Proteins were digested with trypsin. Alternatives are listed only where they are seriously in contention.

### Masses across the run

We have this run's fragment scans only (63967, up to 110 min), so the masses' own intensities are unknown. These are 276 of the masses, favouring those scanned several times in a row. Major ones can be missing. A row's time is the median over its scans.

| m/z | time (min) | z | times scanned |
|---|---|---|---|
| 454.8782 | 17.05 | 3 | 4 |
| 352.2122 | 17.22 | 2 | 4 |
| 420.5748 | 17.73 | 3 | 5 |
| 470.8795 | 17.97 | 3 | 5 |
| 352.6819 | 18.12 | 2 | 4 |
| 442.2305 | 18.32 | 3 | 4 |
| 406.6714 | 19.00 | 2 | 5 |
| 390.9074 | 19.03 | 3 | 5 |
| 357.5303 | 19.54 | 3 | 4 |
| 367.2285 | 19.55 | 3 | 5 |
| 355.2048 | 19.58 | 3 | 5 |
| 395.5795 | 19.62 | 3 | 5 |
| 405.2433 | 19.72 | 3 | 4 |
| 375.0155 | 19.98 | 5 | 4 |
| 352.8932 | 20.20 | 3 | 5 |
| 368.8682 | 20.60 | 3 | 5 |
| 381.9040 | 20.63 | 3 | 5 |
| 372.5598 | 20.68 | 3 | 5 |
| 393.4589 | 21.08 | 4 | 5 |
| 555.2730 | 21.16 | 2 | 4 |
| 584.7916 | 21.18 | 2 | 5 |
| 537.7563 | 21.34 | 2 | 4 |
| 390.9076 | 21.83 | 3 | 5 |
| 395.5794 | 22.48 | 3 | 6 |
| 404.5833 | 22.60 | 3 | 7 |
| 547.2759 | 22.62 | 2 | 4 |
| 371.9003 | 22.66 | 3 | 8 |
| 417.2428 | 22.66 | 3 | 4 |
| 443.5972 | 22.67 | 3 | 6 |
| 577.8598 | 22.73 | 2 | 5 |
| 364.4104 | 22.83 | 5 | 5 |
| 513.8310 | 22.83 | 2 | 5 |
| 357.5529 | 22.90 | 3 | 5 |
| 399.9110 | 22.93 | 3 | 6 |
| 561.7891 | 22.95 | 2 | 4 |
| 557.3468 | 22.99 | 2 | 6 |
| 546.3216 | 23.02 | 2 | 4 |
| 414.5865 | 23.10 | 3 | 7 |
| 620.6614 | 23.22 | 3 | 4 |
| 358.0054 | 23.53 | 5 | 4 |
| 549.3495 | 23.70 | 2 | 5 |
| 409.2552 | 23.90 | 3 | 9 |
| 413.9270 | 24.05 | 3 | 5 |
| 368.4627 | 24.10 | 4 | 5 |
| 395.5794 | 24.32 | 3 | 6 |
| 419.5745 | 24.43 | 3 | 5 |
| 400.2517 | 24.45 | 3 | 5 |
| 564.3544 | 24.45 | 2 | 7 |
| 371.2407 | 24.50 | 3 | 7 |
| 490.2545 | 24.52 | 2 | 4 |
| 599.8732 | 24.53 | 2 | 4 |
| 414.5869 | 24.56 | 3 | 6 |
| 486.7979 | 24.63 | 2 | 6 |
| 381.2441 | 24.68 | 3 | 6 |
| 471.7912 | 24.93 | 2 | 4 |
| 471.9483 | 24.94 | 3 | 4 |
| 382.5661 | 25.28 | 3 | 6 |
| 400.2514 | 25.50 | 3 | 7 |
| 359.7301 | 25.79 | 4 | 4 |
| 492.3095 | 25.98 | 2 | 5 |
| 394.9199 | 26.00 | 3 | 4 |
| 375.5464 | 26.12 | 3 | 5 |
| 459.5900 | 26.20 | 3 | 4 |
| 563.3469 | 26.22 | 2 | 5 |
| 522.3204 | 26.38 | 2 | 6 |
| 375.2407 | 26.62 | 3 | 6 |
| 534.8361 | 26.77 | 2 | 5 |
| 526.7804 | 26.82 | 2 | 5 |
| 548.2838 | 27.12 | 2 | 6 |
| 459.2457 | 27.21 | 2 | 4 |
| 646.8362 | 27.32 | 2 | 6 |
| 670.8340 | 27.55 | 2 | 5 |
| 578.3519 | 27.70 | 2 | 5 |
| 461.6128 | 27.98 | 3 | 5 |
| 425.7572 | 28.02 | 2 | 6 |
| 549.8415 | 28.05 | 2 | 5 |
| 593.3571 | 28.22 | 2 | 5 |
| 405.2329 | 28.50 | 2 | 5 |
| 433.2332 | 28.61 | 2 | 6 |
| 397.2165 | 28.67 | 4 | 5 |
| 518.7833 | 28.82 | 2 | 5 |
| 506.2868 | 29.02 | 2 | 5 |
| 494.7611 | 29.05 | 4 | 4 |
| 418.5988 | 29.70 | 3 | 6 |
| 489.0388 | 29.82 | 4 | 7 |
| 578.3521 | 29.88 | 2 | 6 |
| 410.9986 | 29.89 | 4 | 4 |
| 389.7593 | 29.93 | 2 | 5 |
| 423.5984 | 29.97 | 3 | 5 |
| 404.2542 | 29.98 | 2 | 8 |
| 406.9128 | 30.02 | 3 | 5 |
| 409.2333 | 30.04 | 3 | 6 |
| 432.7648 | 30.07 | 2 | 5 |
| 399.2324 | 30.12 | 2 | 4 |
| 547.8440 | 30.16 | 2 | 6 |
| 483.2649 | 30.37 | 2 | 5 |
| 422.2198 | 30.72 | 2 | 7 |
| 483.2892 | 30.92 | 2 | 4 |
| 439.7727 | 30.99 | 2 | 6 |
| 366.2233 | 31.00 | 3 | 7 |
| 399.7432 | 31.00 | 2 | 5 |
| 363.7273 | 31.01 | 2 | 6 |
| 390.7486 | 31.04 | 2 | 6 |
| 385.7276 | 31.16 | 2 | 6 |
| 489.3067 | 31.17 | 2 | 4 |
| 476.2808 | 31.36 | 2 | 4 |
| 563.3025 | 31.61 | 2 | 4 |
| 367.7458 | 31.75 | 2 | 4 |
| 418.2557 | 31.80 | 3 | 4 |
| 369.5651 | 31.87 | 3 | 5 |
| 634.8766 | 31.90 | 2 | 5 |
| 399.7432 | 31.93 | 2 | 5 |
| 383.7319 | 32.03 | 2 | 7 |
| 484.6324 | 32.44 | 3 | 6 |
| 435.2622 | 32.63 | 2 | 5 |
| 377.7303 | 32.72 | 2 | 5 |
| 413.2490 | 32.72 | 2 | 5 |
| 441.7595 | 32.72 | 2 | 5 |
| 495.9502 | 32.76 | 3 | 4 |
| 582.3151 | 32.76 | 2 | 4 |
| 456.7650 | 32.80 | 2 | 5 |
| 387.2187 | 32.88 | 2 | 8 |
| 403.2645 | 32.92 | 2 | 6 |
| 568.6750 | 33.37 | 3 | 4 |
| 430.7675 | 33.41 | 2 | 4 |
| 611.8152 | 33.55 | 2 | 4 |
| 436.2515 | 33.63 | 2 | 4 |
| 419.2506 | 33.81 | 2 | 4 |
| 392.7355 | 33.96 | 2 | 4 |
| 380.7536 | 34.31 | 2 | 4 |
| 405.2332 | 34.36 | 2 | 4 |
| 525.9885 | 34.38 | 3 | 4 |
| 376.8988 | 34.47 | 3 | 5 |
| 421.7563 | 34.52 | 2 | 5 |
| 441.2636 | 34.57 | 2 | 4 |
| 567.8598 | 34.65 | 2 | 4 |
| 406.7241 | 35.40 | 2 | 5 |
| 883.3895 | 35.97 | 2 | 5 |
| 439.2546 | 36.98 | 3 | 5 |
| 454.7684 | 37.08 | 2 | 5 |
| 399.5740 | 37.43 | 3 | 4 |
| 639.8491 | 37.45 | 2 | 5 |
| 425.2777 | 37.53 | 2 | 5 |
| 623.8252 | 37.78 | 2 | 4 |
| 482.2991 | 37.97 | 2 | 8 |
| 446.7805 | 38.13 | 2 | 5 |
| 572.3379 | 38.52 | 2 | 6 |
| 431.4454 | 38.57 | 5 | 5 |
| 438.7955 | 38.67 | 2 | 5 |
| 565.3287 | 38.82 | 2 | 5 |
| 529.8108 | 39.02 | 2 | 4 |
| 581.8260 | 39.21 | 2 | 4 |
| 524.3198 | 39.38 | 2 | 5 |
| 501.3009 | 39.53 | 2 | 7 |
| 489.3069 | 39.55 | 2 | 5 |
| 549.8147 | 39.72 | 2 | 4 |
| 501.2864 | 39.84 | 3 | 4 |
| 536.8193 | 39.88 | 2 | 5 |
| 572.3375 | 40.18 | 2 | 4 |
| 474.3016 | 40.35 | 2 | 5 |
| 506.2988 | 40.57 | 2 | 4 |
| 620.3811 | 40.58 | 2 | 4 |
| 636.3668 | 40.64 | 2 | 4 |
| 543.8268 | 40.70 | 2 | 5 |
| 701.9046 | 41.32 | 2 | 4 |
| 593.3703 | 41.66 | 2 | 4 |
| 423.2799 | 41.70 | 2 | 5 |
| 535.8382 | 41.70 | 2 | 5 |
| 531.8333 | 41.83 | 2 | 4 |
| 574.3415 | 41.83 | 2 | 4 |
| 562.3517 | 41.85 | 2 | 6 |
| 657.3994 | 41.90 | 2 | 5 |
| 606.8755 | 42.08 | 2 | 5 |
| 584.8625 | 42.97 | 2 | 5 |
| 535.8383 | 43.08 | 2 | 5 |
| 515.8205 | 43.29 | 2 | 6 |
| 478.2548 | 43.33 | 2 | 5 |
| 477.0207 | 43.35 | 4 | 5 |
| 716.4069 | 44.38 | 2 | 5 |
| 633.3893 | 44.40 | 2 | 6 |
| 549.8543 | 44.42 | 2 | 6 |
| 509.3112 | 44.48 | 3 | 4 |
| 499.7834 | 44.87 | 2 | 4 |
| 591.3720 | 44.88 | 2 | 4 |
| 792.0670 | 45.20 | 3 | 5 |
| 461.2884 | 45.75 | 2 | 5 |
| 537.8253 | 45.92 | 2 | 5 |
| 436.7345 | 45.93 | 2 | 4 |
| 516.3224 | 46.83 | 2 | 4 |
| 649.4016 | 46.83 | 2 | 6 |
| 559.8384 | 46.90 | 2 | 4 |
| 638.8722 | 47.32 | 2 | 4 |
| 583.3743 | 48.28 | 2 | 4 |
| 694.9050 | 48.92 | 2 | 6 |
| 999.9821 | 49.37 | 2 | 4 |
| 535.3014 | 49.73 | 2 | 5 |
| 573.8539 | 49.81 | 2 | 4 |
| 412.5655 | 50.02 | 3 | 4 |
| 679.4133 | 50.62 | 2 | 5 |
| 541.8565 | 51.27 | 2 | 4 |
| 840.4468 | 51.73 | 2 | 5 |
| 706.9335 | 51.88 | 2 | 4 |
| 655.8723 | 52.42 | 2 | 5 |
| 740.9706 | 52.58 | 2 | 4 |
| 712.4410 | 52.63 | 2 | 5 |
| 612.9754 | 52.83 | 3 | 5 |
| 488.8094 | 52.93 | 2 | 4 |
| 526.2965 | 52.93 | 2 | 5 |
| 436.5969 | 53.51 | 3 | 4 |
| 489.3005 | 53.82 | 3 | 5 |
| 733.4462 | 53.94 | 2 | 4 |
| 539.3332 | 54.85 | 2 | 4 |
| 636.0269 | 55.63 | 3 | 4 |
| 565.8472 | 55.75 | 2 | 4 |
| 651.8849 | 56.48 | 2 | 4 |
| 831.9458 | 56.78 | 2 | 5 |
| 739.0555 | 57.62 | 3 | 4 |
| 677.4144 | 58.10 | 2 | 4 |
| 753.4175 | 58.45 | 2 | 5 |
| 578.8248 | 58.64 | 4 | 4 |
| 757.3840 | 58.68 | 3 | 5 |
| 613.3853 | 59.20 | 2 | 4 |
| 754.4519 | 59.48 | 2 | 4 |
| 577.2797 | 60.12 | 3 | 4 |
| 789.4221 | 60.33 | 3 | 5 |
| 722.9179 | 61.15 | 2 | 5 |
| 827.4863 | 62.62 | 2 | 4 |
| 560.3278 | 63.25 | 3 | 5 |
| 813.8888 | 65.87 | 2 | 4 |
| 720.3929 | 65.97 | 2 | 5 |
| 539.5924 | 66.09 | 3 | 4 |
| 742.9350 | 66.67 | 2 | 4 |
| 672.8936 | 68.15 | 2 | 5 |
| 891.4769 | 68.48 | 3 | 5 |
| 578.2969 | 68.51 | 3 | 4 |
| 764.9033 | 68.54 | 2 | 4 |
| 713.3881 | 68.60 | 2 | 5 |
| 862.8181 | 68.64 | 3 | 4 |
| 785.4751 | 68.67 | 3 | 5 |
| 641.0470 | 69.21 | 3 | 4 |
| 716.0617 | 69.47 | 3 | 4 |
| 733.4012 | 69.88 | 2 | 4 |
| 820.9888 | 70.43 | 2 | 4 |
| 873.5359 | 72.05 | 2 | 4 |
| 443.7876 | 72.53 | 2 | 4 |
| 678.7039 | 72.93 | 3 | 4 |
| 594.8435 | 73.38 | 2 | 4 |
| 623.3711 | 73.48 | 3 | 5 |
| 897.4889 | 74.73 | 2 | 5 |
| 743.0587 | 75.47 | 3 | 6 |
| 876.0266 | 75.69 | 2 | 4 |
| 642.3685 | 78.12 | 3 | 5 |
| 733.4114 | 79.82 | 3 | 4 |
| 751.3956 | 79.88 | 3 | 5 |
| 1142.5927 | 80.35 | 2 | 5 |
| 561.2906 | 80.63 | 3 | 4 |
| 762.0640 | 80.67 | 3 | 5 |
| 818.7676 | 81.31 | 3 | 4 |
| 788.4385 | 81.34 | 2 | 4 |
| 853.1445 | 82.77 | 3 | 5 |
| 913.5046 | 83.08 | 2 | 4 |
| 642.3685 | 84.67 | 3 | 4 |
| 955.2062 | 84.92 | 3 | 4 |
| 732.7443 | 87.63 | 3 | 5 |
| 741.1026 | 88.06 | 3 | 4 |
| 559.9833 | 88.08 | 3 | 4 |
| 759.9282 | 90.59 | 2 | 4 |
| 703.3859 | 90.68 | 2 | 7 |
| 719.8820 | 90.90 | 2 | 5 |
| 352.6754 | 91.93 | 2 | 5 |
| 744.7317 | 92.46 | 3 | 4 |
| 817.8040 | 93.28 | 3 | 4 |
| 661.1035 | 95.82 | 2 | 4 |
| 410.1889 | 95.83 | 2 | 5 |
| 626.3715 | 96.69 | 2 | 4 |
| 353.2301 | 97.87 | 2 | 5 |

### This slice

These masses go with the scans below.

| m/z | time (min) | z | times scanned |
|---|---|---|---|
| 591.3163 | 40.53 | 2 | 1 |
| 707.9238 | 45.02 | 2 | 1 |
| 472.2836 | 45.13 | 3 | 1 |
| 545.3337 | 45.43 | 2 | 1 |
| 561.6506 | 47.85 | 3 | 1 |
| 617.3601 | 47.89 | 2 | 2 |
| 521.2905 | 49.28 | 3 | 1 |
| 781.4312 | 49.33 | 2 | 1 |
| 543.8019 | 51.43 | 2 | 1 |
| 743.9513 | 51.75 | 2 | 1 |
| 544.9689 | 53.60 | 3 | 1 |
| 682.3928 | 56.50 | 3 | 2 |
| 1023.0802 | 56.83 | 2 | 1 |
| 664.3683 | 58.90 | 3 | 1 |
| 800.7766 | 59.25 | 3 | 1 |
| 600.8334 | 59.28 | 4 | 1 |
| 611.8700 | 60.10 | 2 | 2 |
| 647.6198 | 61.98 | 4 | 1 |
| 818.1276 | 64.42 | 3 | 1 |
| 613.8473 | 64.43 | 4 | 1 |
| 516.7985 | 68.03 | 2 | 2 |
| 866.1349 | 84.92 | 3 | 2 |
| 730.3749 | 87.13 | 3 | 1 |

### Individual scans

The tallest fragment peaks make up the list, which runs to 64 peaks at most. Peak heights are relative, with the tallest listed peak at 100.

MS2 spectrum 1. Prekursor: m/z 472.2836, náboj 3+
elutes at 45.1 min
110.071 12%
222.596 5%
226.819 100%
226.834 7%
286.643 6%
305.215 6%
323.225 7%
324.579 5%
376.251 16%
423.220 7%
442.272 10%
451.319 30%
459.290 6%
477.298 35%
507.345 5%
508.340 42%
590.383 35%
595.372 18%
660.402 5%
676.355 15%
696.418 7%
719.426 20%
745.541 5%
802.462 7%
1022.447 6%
ID: (tmtpro)-ATLETSGK(tmtpro) [99%]
Annotated peaks:
305.215: cleaved tag
376.251: b1
451.319: y1
459.290: b2-H2O
477.298: b2
508.340: y2
590.383: b3
595.372: y3
696.418: y4
719.426: b4
802.462: b5-H2O

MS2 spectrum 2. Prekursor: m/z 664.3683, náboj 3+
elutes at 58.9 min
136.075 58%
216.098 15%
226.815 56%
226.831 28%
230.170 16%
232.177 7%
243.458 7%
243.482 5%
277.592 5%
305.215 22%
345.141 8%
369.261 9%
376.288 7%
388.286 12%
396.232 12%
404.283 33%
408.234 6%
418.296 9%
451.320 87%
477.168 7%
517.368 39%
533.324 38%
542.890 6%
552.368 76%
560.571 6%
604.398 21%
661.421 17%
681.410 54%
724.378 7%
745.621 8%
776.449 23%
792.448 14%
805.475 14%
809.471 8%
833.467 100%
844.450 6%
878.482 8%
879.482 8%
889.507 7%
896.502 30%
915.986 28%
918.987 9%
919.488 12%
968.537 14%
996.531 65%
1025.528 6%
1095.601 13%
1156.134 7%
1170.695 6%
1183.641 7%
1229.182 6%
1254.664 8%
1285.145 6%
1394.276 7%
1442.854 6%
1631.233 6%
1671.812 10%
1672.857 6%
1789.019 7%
ID: (tmtpro)-VLSGN(deam)GYVSQETK(tmtpro) [99%]
Annotated peaks:
136.075: Y immonium
216.098: int SQ
305.215: cleaved tag
345.141: int SQE
376.288: a1
396.232: y4-H2O^2+
404.283: b1
451.320: y1
517.368: b2
552.368: y2
604.398: b3
661.421: b4
681.410: y3
776.449: b5
792.448: y4-NH3
805.475: a6
809.471: y4
833.467: b6
879.482: y5-NH3
896.502: y5
968.537: a7
996.531: b7
1095.601: b8

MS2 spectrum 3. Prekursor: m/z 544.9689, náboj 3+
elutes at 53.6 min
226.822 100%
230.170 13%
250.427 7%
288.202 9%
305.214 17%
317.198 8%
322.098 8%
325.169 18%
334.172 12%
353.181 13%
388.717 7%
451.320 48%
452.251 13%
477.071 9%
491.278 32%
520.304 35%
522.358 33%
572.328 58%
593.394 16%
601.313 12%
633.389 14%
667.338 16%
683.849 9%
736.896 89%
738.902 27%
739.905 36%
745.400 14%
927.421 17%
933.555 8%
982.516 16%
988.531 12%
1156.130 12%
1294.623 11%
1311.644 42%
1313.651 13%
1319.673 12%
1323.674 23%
ID: (tmtpro)-M(ox)TNMELAAK(tmtpro) [99%]
Annotated peaks:
305.214: cleaved tag
451.320: y1
452.251: b1
522.358: y2
593.394: y3
667.338: b3
927.421: b5

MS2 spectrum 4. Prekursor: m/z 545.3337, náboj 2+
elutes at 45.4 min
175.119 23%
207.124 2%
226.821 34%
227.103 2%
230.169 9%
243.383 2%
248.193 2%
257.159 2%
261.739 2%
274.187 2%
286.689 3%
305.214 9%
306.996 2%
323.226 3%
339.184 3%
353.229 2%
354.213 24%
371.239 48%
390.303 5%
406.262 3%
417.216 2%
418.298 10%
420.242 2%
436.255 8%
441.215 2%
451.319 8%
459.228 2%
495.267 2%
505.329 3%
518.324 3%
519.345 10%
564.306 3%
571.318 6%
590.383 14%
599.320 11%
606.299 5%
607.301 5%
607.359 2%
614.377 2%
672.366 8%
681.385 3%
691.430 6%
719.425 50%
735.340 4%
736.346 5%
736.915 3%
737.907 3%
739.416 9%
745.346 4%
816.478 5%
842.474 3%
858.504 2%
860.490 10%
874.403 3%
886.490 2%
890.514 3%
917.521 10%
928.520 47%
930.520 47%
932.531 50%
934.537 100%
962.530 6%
ID: (tmtpro)-LTAEPVR [99%]
Annotated peaks:
175.119: y1
257.159: y2-NH3
274.187: y2
305.214: cleaved tag
353.229: y3-H2O
354.213: y3-NH3
371.239: y3
390.303: a1
418.298: b1
519.345: b2
571.318: y5
590.383: b3
672.366: y6
691.430: a4
719.425: b4
816.478: b5

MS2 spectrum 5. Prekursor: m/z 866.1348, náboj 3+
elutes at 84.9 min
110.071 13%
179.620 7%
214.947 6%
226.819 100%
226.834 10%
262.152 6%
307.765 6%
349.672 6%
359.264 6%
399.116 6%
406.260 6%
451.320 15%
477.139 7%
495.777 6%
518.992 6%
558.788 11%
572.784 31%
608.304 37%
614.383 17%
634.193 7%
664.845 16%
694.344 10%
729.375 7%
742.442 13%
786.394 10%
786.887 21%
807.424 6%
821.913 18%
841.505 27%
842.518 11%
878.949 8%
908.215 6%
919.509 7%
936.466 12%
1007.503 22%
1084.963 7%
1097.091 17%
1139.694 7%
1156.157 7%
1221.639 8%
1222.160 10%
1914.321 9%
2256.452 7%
ID: (tmtpro)-MEELEAHAIENAIVQYK(tmtpro) [99%]
Annotated peaks:
110.071: H immonium
451.320: y1
572.784: b7^2+
608.304: b8^2+
614.383: y2
664.845: b9^2+
694.344: b3
742.442: y3
786.394: b11^2+
807.424: b4
821.913: b12^2+
841.505: y4
936.466: b5
1007.503: b6

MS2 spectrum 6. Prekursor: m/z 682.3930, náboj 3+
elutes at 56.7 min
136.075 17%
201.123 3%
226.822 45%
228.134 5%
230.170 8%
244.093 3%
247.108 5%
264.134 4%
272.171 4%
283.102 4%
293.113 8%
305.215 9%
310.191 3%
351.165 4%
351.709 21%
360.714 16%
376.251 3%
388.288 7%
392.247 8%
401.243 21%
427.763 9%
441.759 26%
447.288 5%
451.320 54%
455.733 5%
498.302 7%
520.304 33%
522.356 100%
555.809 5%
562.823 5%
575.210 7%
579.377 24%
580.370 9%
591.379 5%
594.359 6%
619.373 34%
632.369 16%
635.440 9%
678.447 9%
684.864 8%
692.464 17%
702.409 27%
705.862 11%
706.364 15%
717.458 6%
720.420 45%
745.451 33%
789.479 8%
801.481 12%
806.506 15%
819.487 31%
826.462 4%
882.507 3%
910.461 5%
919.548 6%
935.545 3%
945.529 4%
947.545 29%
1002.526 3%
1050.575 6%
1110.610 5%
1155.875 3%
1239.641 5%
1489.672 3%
ID: (tmtpro)-SQVTVQYENGIAK(tmtpro) [90%]
Annotated peaks:
136.075: Y immonium
201.123: int VT
228.134: int QV
244.093: int EN
293.113: int YE
305.215: cleaved tag
392.247: b1
451.320: y1
520.304: b2
522.356: y2
591.379: a3
619.373: b3
635.440: y3
692.464: y4
702.409: b4-H2O
720.420: b4
789.479: y5-NH3
801.481: b5-H2O
806.506: y5
819.487: b5
919.548: a6
935.545: y6
947.545: b6
1110.610: b7
1239.641: b8
Apparently also in the isolation window: (tmtpro)-AGAAGLHIEDQVGAK(tmtpro)/3 at m/z 682.39, with y3 579.377, b5 632.369, y4 678.447, b6 745.451, b7 882.507, y7 1050.575

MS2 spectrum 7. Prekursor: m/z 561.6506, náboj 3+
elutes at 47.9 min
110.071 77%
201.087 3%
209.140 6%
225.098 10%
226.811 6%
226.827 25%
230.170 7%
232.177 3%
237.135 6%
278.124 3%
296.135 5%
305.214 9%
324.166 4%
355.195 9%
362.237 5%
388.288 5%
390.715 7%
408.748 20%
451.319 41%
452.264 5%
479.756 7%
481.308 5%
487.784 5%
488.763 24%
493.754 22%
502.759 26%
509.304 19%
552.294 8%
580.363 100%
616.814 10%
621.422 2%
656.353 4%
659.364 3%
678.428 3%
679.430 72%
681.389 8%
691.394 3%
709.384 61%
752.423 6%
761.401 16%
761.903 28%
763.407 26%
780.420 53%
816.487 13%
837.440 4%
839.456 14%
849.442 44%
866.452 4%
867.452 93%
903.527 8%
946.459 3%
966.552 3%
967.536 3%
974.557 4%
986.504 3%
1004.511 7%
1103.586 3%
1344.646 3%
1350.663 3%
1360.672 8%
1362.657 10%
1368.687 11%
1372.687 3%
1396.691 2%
ID: (tmtpro)-GFAEASHVEK(tmtpro) [99%]
Annotated peaks:
110.071: H immonium
201.087: int AE
209.140: int HV-CO
225.098: int SH
237.135: int HV
278.124: int ASH-H2O
296.135: int ASH
305.214: cleaved tag
324.166: int SHV
362.237: b1
408.748: y4^2+
451.319: y1
452.264: y5^2+
481.308: a2
487.784: y6^2+
493.754: b7-H2O^2+
502.759: b7^2+
509.304: b2
552.294: b8^2+
580.363: y2
616.814: b9^2+
679.430: y3
681.389: a4
709.384: b4
752.423: a5
780.420: b5
816.487: y4
839.456: a6
849.442: b6-H2O
867.452: b6
903.527: y5
974.557: y6
986.504: b7-H2O
1004.511: b7
1103.586: b8

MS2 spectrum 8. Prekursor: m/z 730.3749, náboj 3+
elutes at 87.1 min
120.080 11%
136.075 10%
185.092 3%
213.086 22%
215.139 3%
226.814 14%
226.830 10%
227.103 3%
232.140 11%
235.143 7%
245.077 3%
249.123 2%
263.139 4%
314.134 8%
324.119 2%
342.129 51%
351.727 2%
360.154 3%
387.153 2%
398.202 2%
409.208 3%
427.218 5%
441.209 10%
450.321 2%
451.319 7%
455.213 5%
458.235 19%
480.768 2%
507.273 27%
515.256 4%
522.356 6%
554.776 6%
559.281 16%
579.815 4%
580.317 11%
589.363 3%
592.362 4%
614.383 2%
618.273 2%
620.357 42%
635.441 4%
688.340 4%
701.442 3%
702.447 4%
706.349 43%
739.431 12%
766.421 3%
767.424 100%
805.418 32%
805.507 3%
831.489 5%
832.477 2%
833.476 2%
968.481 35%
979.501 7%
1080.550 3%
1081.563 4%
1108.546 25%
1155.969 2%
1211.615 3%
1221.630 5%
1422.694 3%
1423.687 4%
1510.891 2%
ID: (tmtpro)-SDLFPDEIYVFTPEGR [99%]
Annotated peaks:
120.080: F immonium
136.075: Y immonium
185.092: int PD-CO
213.086: int PD
227.103: int PE
232.140: y2
235.143: int YV-CO
245.077: int DE
249.123: int FT
263.139: int YV
324.119: int PDE-H2O
342.129: int PDE
360.154: int FPD
441.209: y4-NH3
455.213: int PDEI
458.235: y4
507.273: b2
559.281: y5
592.362: a3
618.273: int PDEIY
620.357: b3
688.340: y6-H2O
706.349: y6
739.431: a4
767.424: b4
805.418: y7
968.481: y8
979.501: b6
1080.550: a7
1081.563: y9
1108.546: b7
1221.630: b8
1422.694: y12
1423.687: y12 13C

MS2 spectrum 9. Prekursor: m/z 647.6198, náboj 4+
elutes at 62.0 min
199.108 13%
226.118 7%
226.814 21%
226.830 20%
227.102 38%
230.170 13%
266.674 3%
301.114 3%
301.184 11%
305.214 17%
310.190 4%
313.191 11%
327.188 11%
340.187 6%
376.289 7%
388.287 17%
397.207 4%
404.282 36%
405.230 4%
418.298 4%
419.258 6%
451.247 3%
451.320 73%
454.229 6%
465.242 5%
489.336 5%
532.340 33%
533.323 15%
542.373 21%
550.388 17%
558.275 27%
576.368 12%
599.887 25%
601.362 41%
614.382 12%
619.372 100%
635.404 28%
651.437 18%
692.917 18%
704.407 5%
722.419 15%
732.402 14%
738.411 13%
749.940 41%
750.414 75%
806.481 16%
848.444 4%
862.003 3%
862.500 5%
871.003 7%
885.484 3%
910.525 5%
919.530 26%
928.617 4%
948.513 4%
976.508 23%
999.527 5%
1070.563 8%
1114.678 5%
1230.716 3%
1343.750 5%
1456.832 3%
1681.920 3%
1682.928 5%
ID: (tmtpro)-VQSMPEINDADK(tmtpro)TVK(tmtpro) [99%]
Annotated peaks:
199.108: int PE-CO
227.102: int PE
301.114: int NDA
305.214: cleaved tag
340.187: int PEI
376.289: a1
404.282: b1
451.320: y1
454.229: int PEIN
532.340: b2
542.373: y4^2+
550.388: y2
599.887: y5^2+
601.362: b3-H2O
619.372: b3
635.404: y6^2+
651.437: y3
692.917: y7^2+
722.419: a4
732.402: b4-H2O
749.940: y8^2+
750.414: b4
806.481: y9^2+
862.003: y10-H2O^2+
862.500: y10-H2O^2+ 13C
871.003: y10^2+
910.525: y11-H2O^2+
919.530: y11^2+
948.513: a6
976.508: b6

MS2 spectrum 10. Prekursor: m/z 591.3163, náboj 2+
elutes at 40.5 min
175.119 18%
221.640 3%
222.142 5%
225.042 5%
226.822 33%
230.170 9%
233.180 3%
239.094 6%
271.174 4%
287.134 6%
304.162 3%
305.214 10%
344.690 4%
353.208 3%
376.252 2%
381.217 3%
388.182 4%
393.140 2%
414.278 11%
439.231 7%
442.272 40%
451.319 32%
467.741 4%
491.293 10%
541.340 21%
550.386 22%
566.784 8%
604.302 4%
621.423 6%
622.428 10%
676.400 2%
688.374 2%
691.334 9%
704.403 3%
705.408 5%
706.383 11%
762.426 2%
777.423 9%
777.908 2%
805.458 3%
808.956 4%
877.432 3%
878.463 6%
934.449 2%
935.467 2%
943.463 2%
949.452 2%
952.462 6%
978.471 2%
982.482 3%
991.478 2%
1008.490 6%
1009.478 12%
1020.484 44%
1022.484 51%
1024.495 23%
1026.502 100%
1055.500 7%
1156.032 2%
ID: (tmtpro)-WSQATER [90%]
Annotated peaks:
175.119: y1
287.134: y2-NH3
304.162: y2
305.214: cleaved tag
388.182: y3-NH3
491.293: b1
604.302: y5
688.374: b3-H2O
691.334: y6
706.383: b3
777.423: b4
878.463: b5

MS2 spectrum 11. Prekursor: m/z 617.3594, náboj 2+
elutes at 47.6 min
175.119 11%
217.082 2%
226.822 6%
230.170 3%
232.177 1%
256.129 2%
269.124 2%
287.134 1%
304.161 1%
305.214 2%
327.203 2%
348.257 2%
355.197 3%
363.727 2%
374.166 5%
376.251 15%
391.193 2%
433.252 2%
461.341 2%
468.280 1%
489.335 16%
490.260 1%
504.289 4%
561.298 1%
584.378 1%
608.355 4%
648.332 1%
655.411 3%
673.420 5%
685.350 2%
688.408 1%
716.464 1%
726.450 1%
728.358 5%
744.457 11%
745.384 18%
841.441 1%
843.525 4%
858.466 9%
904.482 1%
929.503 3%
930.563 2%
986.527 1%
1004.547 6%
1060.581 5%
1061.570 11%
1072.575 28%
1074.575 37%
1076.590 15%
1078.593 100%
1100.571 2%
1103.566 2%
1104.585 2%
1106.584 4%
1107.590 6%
ID: (tmtpro)-ALPSAVSER [99%]
Annotated peaks:
175.119: y1
256.129: int PSA
287.134: y2-NH3
304.161: y2
305.214: cleaved tag
348.257: a1
355.197: int PSAV
374.166: y3-NH3
376.251: b1
391.193: y3
461.341: a2
489.335: b2
490.260: y4
561.298: y5
608.355: precursor-H2O^2+
648.332: y6
655.411: b4-H2O
673.420: b4
716.464: a5
726.450: b5-H2O
728.358: y7-NH3
744.457: b5
745.384: y7
841.441: y8-NH3
843.525: b6
858.466: y8
930.563: b7

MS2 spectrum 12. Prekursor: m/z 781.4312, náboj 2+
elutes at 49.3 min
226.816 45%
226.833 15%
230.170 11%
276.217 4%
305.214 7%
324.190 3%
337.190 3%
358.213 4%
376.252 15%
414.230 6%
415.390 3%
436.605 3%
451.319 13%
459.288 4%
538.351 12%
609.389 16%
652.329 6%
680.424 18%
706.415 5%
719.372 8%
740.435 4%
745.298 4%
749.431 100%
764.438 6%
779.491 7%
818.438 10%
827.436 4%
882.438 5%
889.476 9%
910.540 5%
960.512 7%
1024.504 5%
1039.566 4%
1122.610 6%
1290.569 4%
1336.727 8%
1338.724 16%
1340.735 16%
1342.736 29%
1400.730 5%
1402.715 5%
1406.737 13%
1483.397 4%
ID: (tmtpro)-AM(ox)EMVAASK(tmtpro) [99%]
Annotated peaks:
305.214: cleaved tag
376.252: b1
451.319: y1
459.288: b2-CH4SO
538.351: y2
609.389: y3
652.329: b3
680.424: y4
719.372: b4-CH4SO
749.431: precursor-CH4SO^2+
779.491: y5
818.438: b5-CH4SO
882.438: b5
889.476: b6-CH4SO
910.540: y6
960.512: b7-CH4SO
1024.504: b7
1122.610: y8-CH4SO

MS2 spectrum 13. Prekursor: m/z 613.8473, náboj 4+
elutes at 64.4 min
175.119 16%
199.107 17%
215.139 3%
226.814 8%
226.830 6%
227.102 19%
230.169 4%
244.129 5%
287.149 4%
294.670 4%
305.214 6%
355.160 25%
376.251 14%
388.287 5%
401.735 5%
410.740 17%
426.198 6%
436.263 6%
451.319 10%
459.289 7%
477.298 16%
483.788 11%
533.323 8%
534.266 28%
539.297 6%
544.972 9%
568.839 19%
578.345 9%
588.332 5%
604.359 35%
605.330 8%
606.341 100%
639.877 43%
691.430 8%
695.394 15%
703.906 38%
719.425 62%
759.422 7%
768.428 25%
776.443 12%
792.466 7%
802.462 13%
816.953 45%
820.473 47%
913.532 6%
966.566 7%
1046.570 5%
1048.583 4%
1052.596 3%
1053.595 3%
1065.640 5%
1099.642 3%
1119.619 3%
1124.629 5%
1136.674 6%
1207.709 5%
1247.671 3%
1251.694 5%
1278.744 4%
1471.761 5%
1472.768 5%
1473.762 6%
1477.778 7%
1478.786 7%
ID: (tmtpro)-ATELTPEQAAAVK(tmtpro)PFDR [99%]
Annotated peaks:
175.119: y1
199.107: int TP
215.139: int LT
227.102: int PE
305.214: cleaved tag
355.160: int PEQ
376.251: b1
426.198: int PEQA
459.289: b2-H2O
477.298: b2
483.788: y5^2+
533.323: y6^2+
534.266: y4
544.972: y12^3+
568.839: y7^2+
578.345: a3
588.332: b3-H2O
604.359: y8^2+
606.341: b3
639.877: y9^2+
691.430: a4
695.394: y10-NH3^2+
703.906: y10^2+
719.425: b4
759.422: y11-H2O^2+
768.428: y11^2+
802.462: b5-H2O
816.953: y12^2+
820.473: b5
966.566: y5
1046.570: b7
1065.640: y6
1136.674: y7
1207.709: y8
1278.744: y9

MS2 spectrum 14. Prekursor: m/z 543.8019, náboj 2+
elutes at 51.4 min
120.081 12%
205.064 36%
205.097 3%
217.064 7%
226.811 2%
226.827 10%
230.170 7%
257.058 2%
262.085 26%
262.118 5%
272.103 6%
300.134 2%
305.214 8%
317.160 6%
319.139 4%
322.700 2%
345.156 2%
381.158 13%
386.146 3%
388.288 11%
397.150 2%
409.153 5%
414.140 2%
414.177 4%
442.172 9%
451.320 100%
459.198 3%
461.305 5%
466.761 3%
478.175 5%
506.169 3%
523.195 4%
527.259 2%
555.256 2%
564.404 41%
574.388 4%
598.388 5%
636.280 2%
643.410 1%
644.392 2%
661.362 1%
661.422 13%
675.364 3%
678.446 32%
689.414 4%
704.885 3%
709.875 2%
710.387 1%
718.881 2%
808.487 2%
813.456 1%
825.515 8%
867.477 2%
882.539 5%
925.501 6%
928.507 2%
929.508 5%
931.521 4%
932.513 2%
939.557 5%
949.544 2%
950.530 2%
ID: M(ox)GGFNLK(tmtpro) [99%]
Annotated peaks:
120.081: F immonium
205.064: b2
205.097: int GF
262.085: b3
262.118: int FN
305.214: cleaved tag
319.139: int GFN
345.156: b4-CH4SO
381.158: a4
409.153: b4
451.320: y1
459.198: b5-CH4SO
506.169: b5-NH3
523.195: b5
564.404: y2
636.280: b6
661.422: y3-NH3
678.446: y3
808.487: y4-NH3
825.515: y4
882.539: y5
939.557: y6

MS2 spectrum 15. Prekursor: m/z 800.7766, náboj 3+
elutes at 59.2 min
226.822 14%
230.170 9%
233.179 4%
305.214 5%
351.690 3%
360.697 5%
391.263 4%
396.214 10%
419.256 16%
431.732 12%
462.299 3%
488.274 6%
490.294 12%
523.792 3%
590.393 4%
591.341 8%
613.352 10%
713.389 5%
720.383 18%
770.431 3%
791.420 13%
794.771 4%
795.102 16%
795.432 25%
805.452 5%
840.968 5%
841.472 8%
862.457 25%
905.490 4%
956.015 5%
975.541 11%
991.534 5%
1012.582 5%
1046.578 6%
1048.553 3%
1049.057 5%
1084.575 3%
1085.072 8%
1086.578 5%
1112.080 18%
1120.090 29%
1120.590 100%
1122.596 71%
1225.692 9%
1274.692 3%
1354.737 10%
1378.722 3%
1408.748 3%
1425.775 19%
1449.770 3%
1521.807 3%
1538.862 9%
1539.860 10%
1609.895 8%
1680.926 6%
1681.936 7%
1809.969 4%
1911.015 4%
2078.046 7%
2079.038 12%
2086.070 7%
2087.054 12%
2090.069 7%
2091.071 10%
ID: (tmtpro)-NATEAALAEVNNQYK(tmtpro)R [99%]
Annotated peaks:
305.214: cleaved tag
391.263: a1
419.256: b1
462.299: a2
490.294: b2
590.393: y2-NH3
591.341: b3
613.352: y7^2+
713.389: y9^2+
720.383: b4
791.420: b5
794.771: precursor-H2O^3+
795.102: precursor-NH3^3+
795.432: precursor-NH3^3+ 13C
805.452: y11^2+
840.968: y12^2+
841.472: y12^2+ 13C
862.457: b6
905.490: y13^2+
956.015: y14^2+
975.541: b7
991.534: y15^2+
1012.582: y5
1046.578: b8
1225.692: y7
1274.692: b10
1354.737: y8
1408.748: y9-NH3
1425.775: y9
1538.862: y10
1539.860: y10 13C
1609.895: y11
1680.926: y12
1681.936: y12 13C
1809.969: y13
1911.015: y14

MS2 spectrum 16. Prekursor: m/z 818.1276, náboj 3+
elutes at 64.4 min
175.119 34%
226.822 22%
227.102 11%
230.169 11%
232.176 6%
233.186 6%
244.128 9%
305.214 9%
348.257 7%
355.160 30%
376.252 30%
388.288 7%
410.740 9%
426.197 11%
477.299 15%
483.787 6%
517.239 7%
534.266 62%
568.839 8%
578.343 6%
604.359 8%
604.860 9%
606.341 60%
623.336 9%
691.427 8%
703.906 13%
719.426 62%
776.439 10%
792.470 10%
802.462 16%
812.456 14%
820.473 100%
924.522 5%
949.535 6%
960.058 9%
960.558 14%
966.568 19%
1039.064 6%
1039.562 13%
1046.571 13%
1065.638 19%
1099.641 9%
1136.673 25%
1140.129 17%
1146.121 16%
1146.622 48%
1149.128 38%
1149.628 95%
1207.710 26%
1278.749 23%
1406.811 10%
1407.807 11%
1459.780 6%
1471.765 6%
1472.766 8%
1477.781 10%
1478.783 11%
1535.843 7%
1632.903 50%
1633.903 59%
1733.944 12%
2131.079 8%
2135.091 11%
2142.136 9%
The same neutral mass as scan 13, in a different charge state and at about the same time. Shared peaks include that scan's y5^2+, y6, y7, y7^2+, y8, y8^2+, y9 and y10^2+.
ID: (tmtpro)-ATELTPEQAAAVK(tmtpro)PFDR [99%]
Annotated peaks:
175.119: y1
227.102: int PE
305.214: cleaved tag
348.257: a1
355.160: int PEQ
376.252: b1
426.197: int PEQA
477.299: b2
483.787: y5^2+
517.239: y4-NH3
534.266: y4
568.839: y7^2+
578.343: a3
604.359: y8^2+
604.860: y8^2+ 13C
606.341: b3
691.427: a4
703.906: y10^2+
719.426: b4
802.462: b5-H2O
812.456: precursor-NH3^3+
820.473: b5
949.535: y5-NH3
960.058: b13^2+
960.558: b13^2+ 13C
966.568: y5
1039.064: y16^2+
1039.562: y16^2+ 13C
1046.571: b7
1065.638: y6
1136.673: y7
1207.710: y8
1278.749: y9
1406.811: y10
1407.807: y10 13C
1535.843: y11
1632.903: y12
1633.903: y12 13C
1733.944: y13

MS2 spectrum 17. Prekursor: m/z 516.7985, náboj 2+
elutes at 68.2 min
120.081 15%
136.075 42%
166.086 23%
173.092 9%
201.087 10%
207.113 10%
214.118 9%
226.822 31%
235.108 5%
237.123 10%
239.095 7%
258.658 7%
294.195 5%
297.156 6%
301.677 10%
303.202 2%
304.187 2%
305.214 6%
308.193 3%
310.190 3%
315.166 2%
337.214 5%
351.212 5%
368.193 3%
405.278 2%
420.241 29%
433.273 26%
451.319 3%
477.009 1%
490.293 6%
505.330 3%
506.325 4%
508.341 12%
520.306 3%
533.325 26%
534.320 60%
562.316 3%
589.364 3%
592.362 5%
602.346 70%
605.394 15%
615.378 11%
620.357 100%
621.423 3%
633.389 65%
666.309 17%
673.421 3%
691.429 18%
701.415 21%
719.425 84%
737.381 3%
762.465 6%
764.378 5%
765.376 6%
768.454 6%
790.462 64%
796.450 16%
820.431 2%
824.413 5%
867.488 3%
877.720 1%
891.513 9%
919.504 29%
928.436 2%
ID: not identified

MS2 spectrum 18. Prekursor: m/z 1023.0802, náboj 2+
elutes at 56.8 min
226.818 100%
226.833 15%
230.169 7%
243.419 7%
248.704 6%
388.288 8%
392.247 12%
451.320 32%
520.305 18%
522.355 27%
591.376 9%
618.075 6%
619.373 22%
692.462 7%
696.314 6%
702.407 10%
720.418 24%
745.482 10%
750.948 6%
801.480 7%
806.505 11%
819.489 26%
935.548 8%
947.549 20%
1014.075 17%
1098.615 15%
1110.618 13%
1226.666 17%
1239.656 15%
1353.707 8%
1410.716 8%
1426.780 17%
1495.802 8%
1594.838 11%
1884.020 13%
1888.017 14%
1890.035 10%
The same neutral mass as scan 6, in a different charge state and at about the same time. The peaks in common include scan 6's b6, b7, b8, y1, y2, y4, y5 and y6.
ID: (tmtpro)-SQVTVQYENGIAK(tmtpro) [99%]
Annotated peaks:
392.247: b1
451.320: y1
520.305: b2
522.355: y2
591.376: a3
619.373: b3
692.462: y4
702.407: b4-H2O
720.418: b4
801.480: b5-H2O
806.505: y5
819.489: b5
935.548: y6
947.549: b6
1014.075: precursor-H2O^2+
1098.615: y7
1110.618: b7
1226.666: y8
1239.656: b8
1353.707: b9
1410.716: b10
1426.780: y10
1594.838: b12

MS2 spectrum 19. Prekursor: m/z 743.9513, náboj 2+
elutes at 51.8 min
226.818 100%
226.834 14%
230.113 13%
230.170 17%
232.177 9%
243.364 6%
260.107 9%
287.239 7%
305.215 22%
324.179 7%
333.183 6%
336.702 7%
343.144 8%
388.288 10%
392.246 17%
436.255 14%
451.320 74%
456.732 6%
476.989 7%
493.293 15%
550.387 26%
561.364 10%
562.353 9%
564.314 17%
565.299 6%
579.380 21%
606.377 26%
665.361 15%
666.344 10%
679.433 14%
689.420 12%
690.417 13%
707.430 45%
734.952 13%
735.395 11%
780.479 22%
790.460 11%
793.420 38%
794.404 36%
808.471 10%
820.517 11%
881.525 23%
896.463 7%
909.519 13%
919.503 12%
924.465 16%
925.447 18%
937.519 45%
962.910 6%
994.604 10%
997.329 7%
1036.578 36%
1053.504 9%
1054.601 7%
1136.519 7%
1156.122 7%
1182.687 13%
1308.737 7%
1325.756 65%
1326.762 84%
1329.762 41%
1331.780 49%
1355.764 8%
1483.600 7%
ID: (tmtpro)-STLTTEVK(tmtpro) [99%]
Annotated peaks:
305.215: cleaved tag
392.246: b1
451.320: y1
493.293: b2
550.387: y2
606.377: b3
679.433: y3
689.420: b4-H2O
707.430: b4
734.952: precursor-H2O^2+
780.479: y4
790.460: b5-H2O
808.471: b5
881.525: y5
909.519: a6
919.503: b6-H2O
937.519: b6
994.604: y6
1036.578: b7

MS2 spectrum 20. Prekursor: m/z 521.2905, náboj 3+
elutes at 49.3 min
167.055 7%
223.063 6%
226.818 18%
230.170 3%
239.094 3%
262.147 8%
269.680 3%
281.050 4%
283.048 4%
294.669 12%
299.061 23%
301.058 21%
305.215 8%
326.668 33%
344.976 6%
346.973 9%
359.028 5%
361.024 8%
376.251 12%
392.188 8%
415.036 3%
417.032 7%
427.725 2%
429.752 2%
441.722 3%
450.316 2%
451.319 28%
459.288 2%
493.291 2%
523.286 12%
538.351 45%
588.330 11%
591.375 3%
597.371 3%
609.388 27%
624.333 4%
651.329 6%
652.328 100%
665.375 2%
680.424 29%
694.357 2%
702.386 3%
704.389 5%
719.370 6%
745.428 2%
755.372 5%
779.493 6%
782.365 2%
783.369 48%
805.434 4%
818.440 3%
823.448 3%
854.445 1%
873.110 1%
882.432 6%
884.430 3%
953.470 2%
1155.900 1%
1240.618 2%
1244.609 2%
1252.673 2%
The same neutral mass as scan 12, at another charge and at about the same time. Shared peaks include scan 12's b1, b3, b5, y1, y2, y3, y4 and y5.
ID: (tmtpro)-AM(ox)EMVAASK(tmtpro) [99%]
Annotated peaks:
269.680: y2^2+
305.215: cleaved tag
376.251: b1
451.319: y1
459.288: b2-CH4SO
523.286: b2
538.351: y2
588.330: b3-CH4SO
591.375: y3-H2O
609.388: y3
624.333: a3
652.328: b3
680.424: y4
719.370: b4-CH4SO
755.372: a4
779.493: y5
783.369: b4
818.440: b5-CH4SO
854.445: a5
882.432: b5
953.470: b6

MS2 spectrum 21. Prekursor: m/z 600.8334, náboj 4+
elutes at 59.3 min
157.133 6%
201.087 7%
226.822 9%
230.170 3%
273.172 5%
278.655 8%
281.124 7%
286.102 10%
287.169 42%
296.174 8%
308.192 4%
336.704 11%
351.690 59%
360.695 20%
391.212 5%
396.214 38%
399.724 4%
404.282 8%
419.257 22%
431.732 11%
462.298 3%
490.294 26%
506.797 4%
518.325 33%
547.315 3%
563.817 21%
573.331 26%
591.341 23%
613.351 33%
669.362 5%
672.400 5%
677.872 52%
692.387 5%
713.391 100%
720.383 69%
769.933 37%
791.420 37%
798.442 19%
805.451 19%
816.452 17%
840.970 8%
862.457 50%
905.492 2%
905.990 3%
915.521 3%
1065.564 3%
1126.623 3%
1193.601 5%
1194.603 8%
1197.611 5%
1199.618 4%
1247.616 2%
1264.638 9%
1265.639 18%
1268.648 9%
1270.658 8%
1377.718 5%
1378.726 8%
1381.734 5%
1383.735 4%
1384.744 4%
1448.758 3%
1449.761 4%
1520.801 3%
Same neutral mass as scan 15, in a different charge state and at about the same time. Recurring here: that scan's b4, b5, b6, y7^2+, y9^2+, y11^2+, y12^2+ and y13^2+.
ID: (tmtpro)-NATEAALAEVNNQYK(tmtpro)R [99%]
Annotated peaks:
201.087: int EA
419.257: b1
462.298: a2
490.294: b2
506.797: y5^2+
563.817: y6^2+
573.331: b3-H2O
591.341: b3
613.351: y7^2+
669.362: y8-NH3^2+
677.872: y8^2+
692.387: a4
713.391: y9^2+
720.383: b4
769.933: y10^2+
791.420: b5
805.451: y11^2+
840.970: y12^2+
862.457: b6
905.492: y13^2+
905.990: y13^2+ 13C
1126.623: y6

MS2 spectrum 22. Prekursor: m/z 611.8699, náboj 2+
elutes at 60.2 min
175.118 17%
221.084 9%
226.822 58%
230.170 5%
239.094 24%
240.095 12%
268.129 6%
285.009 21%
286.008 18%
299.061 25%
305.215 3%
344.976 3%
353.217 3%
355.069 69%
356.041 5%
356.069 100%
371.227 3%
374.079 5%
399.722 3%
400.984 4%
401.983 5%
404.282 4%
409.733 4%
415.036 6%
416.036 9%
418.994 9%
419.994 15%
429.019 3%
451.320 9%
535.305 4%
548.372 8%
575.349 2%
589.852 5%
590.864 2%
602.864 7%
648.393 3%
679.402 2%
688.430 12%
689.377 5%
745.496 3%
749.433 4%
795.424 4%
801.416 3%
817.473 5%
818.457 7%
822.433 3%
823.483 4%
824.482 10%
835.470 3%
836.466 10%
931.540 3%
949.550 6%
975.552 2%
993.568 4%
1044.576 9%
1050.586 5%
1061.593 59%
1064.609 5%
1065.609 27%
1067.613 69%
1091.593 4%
ID: (tmtpro)-TELTSIVR [90%]
Annotated peaks:
175.118: y1
305.215: cleaved tag
535.305: b2
575.349: y5
602.864: precursor-H2O^2+
648.393: b3
688.430: y6
749.433: b4
817.473: y7
818.457: b5-H2O
836.466: b5
931.540: b6-H2O
949.550: b6

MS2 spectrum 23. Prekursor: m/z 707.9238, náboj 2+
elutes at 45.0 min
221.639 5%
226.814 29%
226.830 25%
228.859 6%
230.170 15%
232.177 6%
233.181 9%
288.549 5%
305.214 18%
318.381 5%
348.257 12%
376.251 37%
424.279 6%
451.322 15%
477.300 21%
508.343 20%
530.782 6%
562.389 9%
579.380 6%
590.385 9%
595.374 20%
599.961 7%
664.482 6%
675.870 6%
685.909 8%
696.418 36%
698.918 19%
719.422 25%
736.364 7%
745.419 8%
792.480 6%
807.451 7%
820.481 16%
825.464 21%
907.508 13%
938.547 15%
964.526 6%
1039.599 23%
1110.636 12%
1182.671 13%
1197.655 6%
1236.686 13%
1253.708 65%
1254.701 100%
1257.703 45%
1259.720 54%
The same neutral mass as scan 1, at another charge and at about the same time. Shared peaks include scan 1's b1, b2, b3, b4, y1, y2, y3 and y4.
ID: (tmtpro)-ATLETSGK(tmtpro) [99%]
Annotated peaks:
305.214: cleaved tag
348.257: a1
376.251: b1
451.322: y1
477.300: b2
508.343: y2
562.389: a3
590.385: b3
595.374: y3
696.418: y4
698.918: precursor-H2O^2+
719.422: b4
792.480: a5
807.451: y5-H2O
820.481: b5
825.464: y5
907.508: b6
938.547: y6
964.526: b7
1039.599: y7

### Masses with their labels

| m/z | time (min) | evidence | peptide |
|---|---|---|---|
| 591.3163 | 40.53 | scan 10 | (tmtpro)-WSQATER |
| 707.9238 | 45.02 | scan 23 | (tmtpro)-ATLETSGK(tmtpro) |
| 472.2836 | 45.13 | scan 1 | (tmtpro)-ATLETSGK(tmtpro) |
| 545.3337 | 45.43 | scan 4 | (tmtpro)-LTAEPVR |
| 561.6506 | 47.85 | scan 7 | (tmtpro)-GFAEASHVEK(tmtpro) |
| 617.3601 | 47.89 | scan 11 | (tmtpro)-ALPSAVSER |
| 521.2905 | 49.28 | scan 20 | (tmtpro)-AM(ox)EMVAASK(tmtpro) |
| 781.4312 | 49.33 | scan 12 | (tmtpro)-AM(ox)EMVAASK(tmtpro) |
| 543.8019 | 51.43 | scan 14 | M(ox)GGFNLK(tmtpro) |
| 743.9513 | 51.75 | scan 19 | (tmtpro)-STLTTEVK(tmtpro) |
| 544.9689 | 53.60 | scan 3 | (tmtpro)-M(ox)TNMELAAK(tmtpro) |
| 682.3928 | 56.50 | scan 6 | (tmtpro)-SQVTVQYENGIAK(tmtpro) |
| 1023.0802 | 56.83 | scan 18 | (tmtpro)-SQVTVQYENGIAK(tmtpro) |
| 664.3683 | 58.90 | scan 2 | (tmtpro)-VLSGN(deam)GYVSQETK(tmtpro) |
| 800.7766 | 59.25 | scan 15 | (tmtpro)-NATEAALAEVNNQYK(tmtpro)R |
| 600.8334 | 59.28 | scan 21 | (tmtpro)-NATEAALAEVNNQYK(tmtpro)R |
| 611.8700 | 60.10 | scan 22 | (tmtpro)-TELTSIVR |
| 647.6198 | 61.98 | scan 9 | (tmtpro)-VQSMPEINDADK(tmtpro)TVK(tmtpro) |
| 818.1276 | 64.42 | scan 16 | (tmtpro)-ATELTPEQAAAVK(tmtpro)PFDR |
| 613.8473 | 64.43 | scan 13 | (tmtpro)-ATELTPEQAAAVK(tmtpro)PFDR |
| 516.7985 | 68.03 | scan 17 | unknown |
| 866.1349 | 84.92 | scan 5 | (tmtpro)-MEELEAHAIENAIVQYK(tmtpro) |
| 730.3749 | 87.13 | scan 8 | (tmtpro)-SDLFPDEIYVFTPEGR |